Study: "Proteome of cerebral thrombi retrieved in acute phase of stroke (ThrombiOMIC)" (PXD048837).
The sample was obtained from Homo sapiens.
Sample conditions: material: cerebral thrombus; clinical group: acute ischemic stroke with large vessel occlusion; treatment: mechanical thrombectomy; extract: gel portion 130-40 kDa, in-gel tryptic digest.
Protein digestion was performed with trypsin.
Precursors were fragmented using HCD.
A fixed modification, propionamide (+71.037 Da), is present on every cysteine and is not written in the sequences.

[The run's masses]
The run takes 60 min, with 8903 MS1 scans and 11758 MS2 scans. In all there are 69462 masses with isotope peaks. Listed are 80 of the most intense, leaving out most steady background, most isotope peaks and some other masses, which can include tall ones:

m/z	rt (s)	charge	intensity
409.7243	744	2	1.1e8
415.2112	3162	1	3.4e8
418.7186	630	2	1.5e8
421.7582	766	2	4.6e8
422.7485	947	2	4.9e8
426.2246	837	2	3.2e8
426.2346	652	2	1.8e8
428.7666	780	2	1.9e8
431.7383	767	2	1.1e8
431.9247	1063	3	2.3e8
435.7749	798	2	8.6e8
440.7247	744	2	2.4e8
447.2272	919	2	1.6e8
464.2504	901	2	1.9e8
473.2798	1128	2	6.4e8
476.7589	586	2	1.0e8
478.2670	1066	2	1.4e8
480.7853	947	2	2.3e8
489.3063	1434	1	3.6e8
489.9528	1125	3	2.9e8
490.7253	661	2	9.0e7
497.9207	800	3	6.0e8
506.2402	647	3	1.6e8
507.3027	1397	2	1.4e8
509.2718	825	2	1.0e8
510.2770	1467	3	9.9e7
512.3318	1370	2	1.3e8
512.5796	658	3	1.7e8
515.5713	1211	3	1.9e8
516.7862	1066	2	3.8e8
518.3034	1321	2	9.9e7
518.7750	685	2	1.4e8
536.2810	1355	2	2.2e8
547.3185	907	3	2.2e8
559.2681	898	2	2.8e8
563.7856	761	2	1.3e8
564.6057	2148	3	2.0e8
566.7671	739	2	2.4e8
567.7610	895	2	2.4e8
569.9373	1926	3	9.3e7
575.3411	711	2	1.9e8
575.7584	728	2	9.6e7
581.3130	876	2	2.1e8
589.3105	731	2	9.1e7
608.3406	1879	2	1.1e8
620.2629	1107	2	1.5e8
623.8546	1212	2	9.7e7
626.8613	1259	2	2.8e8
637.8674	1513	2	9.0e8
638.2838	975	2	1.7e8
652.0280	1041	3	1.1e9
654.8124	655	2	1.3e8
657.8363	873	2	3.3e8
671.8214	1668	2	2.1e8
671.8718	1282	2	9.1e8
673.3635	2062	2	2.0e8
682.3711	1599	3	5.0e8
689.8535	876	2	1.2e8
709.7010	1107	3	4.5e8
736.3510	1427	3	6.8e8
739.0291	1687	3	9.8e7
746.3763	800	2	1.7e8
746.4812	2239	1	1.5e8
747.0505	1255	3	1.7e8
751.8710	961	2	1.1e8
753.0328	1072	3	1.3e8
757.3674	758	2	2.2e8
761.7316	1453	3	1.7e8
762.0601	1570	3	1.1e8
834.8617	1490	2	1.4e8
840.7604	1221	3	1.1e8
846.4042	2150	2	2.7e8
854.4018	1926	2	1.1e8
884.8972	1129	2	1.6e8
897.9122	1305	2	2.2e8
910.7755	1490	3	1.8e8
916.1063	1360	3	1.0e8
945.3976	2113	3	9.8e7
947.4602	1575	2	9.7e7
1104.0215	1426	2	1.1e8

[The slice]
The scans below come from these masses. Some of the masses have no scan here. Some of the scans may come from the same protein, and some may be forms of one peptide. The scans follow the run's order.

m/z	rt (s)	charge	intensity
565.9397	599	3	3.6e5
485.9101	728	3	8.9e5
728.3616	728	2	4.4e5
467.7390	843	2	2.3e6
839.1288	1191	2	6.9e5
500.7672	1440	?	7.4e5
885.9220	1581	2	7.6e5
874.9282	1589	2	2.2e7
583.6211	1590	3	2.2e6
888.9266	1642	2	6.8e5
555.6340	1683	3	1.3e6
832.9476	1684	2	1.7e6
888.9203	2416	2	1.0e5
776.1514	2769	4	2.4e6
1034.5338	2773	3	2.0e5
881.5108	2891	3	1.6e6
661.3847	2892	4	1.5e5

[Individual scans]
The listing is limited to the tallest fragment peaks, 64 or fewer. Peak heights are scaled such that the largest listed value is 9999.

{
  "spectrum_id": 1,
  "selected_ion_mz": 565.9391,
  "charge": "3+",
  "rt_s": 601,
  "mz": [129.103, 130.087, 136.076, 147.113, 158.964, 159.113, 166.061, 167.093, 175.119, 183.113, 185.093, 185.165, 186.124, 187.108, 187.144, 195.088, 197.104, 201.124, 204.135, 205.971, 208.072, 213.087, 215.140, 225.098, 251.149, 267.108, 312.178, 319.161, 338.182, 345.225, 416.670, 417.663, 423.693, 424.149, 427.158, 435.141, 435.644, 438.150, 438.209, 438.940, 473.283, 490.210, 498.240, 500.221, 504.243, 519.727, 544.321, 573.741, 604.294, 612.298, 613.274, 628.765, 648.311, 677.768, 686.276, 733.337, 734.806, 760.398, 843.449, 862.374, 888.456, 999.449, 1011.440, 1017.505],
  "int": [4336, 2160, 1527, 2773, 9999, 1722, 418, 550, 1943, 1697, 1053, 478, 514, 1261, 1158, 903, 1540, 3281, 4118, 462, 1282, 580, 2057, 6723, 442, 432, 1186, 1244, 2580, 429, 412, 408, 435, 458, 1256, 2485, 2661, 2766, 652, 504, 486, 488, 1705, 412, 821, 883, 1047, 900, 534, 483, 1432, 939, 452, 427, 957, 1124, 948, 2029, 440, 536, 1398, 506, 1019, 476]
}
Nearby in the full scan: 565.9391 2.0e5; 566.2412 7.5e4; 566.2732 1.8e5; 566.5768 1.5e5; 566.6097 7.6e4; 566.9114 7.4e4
Peaks accounted for: 147.113 = y1+, 204.135 = y2+, 319.161 = y3+, 604.294 = y6+, 733.337 = y7+, 862.374 = y8+, 500.221 = y9++, 573.741 = y10++, 225.098 = b2+, 338.182 = b3+, 129.103 = y1-H2O+, 130.087 = y1-NH3+, 186.124 = y2-H2O+, 187.108 = y2-NH3+, 197.104 = a2+, 473.283 = internal-LVIM[Oxidation]
Proposed peptide: SHLVIM[Oxidation]HEEGEVDGK - confident, 99%

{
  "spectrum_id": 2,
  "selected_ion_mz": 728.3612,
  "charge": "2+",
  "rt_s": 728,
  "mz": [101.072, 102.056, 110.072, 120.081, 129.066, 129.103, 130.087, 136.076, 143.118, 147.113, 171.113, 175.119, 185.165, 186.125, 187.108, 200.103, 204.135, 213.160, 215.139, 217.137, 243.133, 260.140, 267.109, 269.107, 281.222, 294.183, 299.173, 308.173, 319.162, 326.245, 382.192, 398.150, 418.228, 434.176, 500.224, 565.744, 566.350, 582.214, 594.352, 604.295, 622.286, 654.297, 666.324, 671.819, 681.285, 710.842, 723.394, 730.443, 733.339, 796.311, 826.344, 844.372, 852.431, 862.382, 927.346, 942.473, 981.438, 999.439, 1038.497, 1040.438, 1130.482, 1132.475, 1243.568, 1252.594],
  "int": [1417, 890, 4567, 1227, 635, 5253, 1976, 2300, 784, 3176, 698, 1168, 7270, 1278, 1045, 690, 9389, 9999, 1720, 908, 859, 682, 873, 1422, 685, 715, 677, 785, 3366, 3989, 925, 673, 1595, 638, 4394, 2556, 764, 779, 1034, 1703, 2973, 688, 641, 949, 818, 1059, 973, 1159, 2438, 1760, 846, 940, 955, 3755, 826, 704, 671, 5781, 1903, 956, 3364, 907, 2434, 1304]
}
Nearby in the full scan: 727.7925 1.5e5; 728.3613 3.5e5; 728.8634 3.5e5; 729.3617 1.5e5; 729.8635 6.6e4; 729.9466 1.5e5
Against scan 1, the neutral mass is about 240.09 Da lighter. Shared peaks include scan 1's y1+, y2+, y3+, y6+, y7+, y8+ and y9++.
Peaks accounted for: 147.113 = y1+, 204.135 = y2+, 319.162 = y3+, 418.228 = y4+, 604.295 = y6+, 733.339 = y7+, 862.382 = y8+, 999.439 = y9+, 500.224 = y9++, 1130.482 = y10+, 565.744 = y10++, 1243.568 = y11+, 622.286 = y11++, 671.819 = y12++, 213.160 = b2+, 326.245 = b3+, 723.394 = b6+, 852.431 = b7+, 1038.497 = b9+, 1252.594 = b11+, 129.103 = y1-H2O+, 130.087 = y1-NH3+, 186.125 = y2-H2O+, 187.108 = y2-NH3+, 844.372 = y8-H2O+, 981.438 = y9-H2O+, 185.165 = a2+, 267.109 = internal-HE, 269.107 = internal-MH, 382.192 = internal-IMH, 398.150 = internal-MHE, 102.056 = imm E, 110.072 = imm H
Proposed peptide: LVIMHEEGEVDGK - confident, 99%

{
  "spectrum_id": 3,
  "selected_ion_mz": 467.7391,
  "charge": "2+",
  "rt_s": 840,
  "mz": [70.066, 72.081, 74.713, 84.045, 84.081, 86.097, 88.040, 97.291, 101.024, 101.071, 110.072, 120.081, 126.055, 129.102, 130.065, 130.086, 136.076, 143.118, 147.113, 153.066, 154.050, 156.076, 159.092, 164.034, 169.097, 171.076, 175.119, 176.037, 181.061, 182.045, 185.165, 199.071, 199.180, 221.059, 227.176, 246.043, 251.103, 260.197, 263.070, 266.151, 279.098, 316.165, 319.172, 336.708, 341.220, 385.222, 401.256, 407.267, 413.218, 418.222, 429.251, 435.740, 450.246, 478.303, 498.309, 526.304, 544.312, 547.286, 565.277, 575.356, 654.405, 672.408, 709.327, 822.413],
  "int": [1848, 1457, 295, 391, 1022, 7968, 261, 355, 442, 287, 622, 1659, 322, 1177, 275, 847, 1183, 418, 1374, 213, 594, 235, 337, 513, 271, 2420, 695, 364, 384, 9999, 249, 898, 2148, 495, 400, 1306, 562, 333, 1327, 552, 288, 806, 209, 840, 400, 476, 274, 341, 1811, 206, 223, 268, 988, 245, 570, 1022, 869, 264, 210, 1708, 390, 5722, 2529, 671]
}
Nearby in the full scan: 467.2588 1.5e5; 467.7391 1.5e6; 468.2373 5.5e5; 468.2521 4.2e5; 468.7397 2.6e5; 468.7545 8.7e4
Peaks accounted for: 147.113 = y1+, 260.197 = y2+, 407.267 = y3+, 478.303 = y4+, 575.356 = y5+, 672.408 = y6+, 336.708 = y6++, 263.070 = b2+, 129.102 = y1-H2O+, 130.086 = y1-NH3+, 199.071 = b2-CH4SO+, 88.040 = a1+, 435.740 = precursor-CH4SO++, 266.151 = internal-PPA, 316.165 = internal-PAF, 413.218 = internal-PPAF, 429.251 = internal-PAFI, 526.304 = internal-PPAFI, 70.066 = imm P, 84.081 = imm K-NH3, 86.097 = imm L/I, 120.081 = imm F
Proposed peptide: DM[Oxidation]PPAFIK - confident, 99%

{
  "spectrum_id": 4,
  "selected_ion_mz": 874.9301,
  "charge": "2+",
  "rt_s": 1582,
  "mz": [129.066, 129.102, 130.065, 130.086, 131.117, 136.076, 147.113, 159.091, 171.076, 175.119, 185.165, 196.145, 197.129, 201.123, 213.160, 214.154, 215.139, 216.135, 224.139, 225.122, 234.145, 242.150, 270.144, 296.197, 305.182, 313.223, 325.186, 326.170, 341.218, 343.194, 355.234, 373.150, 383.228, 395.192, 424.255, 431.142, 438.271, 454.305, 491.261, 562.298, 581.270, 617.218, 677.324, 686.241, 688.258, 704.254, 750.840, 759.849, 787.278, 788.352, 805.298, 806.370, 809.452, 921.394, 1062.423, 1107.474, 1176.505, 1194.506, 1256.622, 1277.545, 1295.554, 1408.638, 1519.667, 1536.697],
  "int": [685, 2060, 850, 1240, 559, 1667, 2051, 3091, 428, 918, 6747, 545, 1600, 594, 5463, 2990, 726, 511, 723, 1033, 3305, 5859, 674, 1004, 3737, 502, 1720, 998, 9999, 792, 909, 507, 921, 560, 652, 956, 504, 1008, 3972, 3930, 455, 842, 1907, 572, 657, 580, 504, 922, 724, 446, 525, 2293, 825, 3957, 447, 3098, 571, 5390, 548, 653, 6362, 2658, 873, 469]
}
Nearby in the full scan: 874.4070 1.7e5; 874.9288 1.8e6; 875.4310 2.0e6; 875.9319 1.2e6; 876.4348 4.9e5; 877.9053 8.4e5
Peaks accounted for: 147.113 = y1+, 234.145 = y2+, 305.182 = y3+, 491.261 = y4+, 562.298 = y5+, 677.324 = y6+, 806.370 = y7+, 921.394 = y8+, 1107.474 = y9+, 1194.506 = y10+, 1295.554 = y11+, 1408.638 = y12+, 1536.697 = y13+, 213.160 = b2+, 341.218 = b3+, 454.305 = b4+, 129.102 = y1-H2O+, 130.086 = y1-NH3+, 216.135 = y2-H2O+, 788.352 = y7-H2O+, 1176.505 = y10-H2O+, 1277.545 = y11-H2O+, 1519.667 = y13-NH3+, 759.849 = y13-H2O++, 185.165 = a2+, 313.223 = a3+, 197.129 = internal-LT-H2O, 214.154 = internal-LQ-CO, 215.139 = internal-LT, 242.150 = internal-LQ, 355.234 = internal-LQL, 373.150 = internal-DAW, 431.142 = internal-DEDA, 159.091 = imm W
Proposed peptide: VLQLTSWDEDAWASK - confident, 99%

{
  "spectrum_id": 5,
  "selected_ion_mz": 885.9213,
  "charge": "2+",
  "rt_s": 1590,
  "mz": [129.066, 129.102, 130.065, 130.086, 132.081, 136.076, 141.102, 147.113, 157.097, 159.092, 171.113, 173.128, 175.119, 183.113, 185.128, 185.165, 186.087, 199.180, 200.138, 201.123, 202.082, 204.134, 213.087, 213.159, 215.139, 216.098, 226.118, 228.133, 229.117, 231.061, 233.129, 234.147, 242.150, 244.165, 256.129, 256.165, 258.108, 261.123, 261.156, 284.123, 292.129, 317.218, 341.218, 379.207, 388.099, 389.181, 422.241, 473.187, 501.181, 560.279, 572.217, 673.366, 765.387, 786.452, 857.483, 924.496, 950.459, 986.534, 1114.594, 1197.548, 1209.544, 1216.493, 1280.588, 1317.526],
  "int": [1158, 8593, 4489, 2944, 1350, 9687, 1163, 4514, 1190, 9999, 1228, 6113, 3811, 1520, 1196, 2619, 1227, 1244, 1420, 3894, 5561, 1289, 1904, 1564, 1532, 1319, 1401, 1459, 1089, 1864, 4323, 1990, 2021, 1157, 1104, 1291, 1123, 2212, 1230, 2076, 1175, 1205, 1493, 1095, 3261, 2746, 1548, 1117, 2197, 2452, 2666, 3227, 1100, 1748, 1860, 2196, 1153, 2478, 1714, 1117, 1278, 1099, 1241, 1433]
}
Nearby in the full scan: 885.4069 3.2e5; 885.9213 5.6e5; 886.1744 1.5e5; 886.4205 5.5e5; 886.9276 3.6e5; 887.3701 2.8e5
Relative to scan 4, the neutral mass is about 21.98 Da heavier. Recurring here: scan 4's b2+, b3+, y1+ and y2+. Shifted by that mass: that scan's y10+ to 1216.493, y11+ to 1317.526.
Peaks accounted for: 147.113 = y1+, 234.147 = y2+, 1216.493 = y10+, 1317.526 = y11+, 213.159 = b2+, 341.218 = b3+, 1209.544 = b10+, 1280.588 = b11+, 129.102 = y1-H2O+, 130.086 = y1-NH3+, 185.165 = a2+, 159.092 = imm W
Proposed peptide: VLQLTSWDEDAWASK with a sodium ion in place of a proton (+21.982 Da); the site is not settled - likely, 65%

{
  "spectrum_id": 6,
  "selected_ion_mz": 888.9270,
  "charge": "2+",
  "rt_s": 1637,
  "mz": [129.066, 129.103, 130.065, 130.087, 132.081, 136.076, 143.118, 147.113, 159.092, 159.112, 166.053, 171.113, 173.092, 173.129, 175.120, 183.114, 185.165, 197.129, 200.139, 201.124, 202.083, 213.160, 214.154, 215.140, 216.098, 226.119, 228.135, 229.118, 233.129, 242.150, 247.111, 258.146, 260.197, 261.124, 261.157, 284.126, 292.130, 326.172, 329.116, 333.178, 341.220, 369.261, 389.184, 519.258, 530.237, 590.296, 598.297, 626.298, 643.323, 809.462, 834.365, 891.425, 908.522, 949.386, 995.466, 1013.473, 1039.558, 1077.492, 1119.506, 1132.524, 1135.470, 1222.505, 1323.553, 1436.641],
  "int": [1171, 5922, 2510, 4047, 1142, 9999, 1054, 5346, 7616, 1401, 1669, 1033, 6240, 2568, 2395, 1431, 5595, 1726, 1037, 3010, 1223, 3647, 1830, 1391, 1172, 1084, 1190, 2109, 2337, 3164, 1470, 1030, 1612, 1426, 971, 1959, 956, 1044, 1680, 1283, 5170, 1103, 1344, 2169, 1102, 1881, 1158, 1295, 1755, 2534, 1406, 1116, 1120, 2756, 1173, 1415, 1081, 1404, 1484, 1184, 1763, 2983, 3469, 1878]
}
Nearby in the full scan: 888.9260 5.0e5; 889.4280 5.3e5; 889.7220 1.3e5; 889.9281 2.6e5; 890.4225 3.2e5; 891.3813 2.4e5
Compared with scan 4, this peptide measures about 27.99 Da heavier. Recurring here: scan 4's b2+, b3+ and y1+. Moved by the same mass: scan 4's y3+ to 333.178, y4+ to 519.258, y5+ to 590.296, y7+ to 834.365, y8+ to 949.386.
Peaks accounted for: 147.113 = y1+, 333.178 = y3+, 519.258 = y4+, 590.296 = y5+, 834.365 = y7+, 949.386 = y8+, 1135.470 = y9+, 1222.505 = y10+, 1323.553 = y11+, 1436.641 = y12+, 213.160 = b2+, 341.220 = b3+, 129.103 = y1-H2O+, 130.087 = y1-NH3+, 185.165 = a2+, 159.092 = imm W
Proposed peptide: VLQLTSWDEDAWAS[Formyl]K - probable, 85%

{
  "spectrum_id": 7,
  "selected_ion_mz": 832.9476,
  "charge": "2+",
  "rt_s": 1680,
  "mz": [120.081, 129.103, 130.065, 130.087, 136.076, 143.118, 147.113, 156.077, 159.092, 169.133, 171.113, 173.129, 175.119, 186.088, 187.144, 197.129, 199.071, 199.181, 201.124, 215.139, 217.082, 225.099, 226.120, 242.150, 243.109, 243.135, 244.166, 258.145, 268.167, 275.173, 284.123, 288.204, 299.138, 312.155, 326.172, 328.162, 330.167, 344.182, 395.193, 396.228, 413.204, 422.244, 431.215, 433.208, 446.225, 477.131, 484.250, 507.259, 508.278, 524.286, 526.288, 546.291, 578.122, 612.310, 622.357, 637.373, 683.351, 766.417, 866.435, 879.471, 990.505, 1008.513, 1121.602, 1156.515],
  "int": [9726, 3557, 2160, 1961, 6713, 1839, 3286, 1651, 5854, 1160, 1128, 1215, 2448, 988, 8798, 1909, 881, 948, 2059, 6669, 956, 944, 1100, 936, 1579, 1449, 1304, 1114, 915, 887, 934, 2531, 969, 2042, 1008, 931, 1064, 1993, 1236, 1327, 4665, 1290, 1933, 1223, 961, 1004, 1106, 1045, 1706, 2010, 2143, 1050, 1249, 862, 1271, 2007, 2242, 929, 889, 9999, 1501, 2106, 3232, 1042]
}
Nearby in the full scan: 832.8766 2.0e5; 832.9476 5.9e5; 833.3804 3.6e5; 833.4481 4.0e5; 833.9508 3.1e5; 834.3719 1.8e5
Peaks accounted for: 156.077 = y1+, 243.109 = y2+, 484.250 = y4+, 612.310 = y5+, 683.351 = y6+, 879.471 = y8+, 1008.513 = y9+, 1121.602 = y10+, 215.139 = b2+, 344.182 = b3+, 431.215 = b4+, 225.099 = y2-H2O+, 990.505 = y9-H2O+, 197.129 = b2-H2O+, 326.172 = b3-H2O+, 413.204 = b4-H2O+, 526.288 = b5-H2O+, 187.144 = a2+, 268.167 = internal-PVA, 312.155 = internal-IES-H2O, 328.162 = internal-AQQ, 330.167 = internal-IES, 524.286 = internal-PVAQQ
Proposed peptide: TIESILEPVAQQISH - confident, 99%

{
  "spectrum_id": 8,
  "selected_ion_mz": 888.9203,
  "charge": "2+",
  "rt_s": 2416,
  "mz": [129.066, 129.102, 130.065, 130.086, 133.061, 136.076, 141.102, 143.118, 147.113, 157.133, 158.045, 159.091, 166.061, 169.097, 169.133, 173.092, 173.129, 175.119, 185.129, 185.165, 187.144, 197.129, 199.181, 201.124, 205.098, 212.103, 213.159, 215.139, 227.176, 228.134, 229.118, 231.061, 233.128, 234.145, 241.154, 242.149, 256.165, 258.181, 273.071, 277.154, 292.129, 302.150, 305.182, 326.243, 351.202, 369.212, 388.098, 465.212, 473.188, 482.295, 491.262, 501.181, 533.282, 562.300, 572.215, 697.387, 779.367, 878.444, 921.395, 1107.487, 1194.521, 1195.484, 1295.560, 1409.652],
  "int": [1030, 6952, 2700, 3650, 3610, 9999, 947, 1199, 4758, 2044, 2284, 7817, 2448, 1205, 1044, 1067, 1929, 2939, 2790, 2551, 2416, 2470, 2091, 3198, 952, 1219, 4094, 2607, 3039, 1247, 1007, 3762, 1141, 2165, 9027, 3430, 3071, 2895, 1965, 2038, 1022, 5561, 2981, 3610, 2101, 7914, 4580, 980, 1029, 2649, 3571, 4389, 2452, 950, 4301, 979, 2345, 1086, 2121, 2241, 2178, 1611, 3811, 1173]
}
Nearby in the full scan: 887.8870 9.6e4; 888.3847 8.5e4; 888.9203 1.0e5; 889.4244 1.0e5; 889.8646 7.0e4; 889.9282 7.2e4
Compared with scan 4, this peptide measures about 27.98 Da heavier. Recurring here: scan 4's y2+, y3+, y4+, y5+, y8+, y9+, y10+ and y11+. Shifted by that mass: scan 4's b4+ to 482.295.
Peaks accounted for: 147.113 = y1+, 234.145 = y2+, 305.182 = y3+, 491.262 = y4+, 562.300 = y5+, 921.395 = y8+, 1107.487 = y9+, 1194.521 = y10+, 1295.560 = y11+, 241.154 = b2+, 369.212 = b3+, 482.295 = b4+, 129.102 = y1-H2O+, 130.086 = y1-NH3+, 351.202 = b3-H2O+, 213.159 = a2+, 159.091 = imm W
Proposed peptide: [Formyl]-VLQLTSWDEDAWASK - probable, 85%

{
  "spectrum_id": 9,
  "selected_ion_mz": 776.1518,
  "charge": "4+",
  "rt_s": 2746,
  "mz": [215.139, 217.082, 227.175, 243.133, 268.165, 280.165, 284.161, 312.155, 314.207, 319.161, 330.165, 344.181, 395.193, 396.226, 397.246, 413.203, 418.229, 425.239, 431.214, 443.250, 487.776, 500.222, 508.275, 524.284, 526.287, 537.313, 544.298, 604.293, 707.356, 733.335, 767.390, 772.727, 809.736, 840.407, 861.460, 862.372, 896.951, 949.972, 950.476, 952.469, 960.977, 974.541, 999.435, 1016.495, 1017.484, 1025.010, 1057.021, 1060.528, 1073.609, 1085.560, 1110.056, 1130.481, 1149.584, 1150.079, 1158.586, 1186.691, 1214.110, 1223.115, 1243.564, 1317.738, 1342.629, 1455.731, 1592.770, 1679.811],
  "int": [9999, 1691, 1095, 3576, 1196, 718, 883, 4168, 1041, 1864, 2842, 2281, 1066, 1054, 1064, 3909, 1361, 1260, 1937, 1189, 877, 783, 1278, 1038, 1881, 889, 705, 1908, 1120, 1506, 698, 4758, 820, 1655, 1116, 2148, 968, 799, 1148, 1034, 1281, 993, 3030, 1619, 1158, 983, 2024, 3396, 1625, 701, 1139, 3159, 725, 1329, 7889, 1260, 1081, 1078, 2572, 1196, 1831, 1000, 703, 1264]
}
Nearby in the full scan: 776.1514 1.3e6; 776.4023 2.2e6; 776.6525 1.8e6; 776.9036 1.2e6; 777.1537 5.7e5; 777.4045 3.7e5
Against scan 7, this peptide measures about 1436.70 Da heavier. Shared peaks include scan 7's b2+, b3+ and b4+. Shifted by that mass: that scan's y1+ to 1592.770 (y14+ here), y2+ to 1679.811 (y15+ here).
Peaks accounted for: 319.161 = y3+, 418.229 = y4+, 604.293 = y6+, 733.335 = y7+, 862.372 = y8+, 999.435 = y9+, 500.222 = y9++, 1130.481 = y10+, 1243.564 = y11+, 1342.629 = y12+, 1455.731 = y13+, 1592.770 = y14+, 1679.811 = y15+, 840.407 = y15++, 896.951 = y16++, 960.977 = y17++, 1025.010 = y18++, 1060.528 = y19++, 707.356 = y19+++, 1110.056 = y20++, 1158.586 = y21++, 772.727 = y21+++, 1223.115 = y22++, 215.139 = b2+, 344.181 = b3+, 431.214 = b4+, 544.298 = b5+, 952.469 = y17-NH3++, 1016.495 = y18-NH3++, 1149.584 = y21-H2O++, 1150.079 = y21-NH3++, 1214.110 = y22-H2O++, 413.203 = b4-H2O+, 526.287 = b5-H2O+, 217.082 = internal-ES, 227.175 = internal-IL, 243.133 = internal-IE, 268.165 = internal-PVA, 312.155 = internal-IES-H2O, 314.207 = internal-SIL, 330.165 = internal-IES, 396.226 = internal-PVAQ, 443.250 = internal-IESI, 524.284 = internal-PVAQQ
Proposed peptide: TIESILEPVAQQISHLVIMHEEGEVDGK - confident, 99%

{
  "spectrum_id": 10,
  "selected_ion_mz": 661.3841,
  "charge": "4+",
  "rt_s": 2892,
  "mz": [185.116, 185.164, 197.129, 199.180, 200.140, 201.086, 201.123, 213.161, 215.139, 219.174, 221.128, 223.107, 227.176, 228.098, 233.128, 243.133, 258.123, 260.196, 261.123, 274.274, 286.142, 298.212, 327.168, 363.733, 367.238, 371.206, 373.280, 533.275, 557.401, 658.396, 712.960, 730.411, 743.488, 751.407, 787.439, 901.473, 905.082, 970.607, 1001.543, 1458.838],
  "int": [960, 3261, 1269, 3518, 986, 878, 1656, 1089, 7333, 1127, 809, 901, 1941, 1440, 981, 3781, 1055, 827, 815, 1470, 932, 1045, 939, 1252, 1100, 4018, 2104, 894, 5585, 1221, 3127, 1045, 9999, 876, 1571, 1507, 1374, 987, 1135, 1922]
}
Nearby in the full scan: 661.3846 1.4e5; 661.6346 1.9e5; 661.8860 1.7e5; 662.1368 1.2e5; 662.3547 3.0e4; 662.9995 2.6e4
Peaks accounted for: 260.196 = y2+, 373.280 = y3+, 557.401 = y5+, 970.607 = y8+, 1458.838 = y12+, 243.133 = b2+, 363.733 = y6-NH3++, 215.139 = a2+, 199.180 = internal-II-CO, 201.123 = internal-IS, 227.176 = internal-II, 233.128 = internal-PY-CO, 258.123 = internal-WA, 261.123 = internal-PY, 298.212 = internal-ALL, 371.206 = internal-IWA
Proposed peptide: EIISSASVVGLKPYVENIWALLLK - probable, 90%

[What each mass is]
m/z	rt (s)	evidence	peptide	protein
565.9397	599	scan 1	SHLVIM[Oxidation]HEEGEVDGK	VCL
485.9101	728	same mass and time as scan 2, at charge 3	LVIMHEEGEVDGK	VCL
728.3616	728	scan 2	LVIMHEEGEVDGK	VCL
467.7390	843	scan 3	DM[Oxidation]PPAFIK	VCL
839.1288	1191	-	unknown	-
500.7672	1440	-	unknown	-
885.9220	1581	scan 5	VLQLTSWDEDAWASK + a sodium ion in place of a proton (+21.982 Da) (site open) (uncertain)	VCL, if the peptide is right
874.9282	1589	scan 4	VLQLTSWDEDAWASK	VCL
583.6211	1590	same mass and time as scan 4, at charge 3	VLQLTSWDEDAWASK	VCL
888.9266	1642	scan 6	VLQLTSWDEDAWAS[Formyl]K	VCL
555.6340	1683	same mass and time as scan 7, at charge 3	TIESILEPVAQQISH	VCL
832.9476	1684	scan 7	TIESILEPVAQQISH	VCL
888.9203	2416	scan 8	[Formyl]-VLQLTSWDEDAWASK	VCL
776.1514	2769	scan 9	TIESILEPVAQQISHLVIMHEEGEVDGK	VCL
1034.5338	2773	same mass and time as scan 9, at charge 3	TIESILEPVAQQISHLVIMHEEGEVDGK	VCL
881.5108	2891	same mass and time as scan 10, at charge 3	EIISSASVVGLKPYVENIWALLLK	CAND1
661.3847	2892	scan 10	EIISSASVVGLKPYVENIWALLLK	CAND1

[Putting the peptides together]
- Scans 1, 2, 3, 4, 6, 7, 8 and 9: 6 peptides of Vinculin (VCL, P18206). These scans cover residues 8-35, 73-80 and 247-261 of its 1134 residues. Scan 5 may belong here too.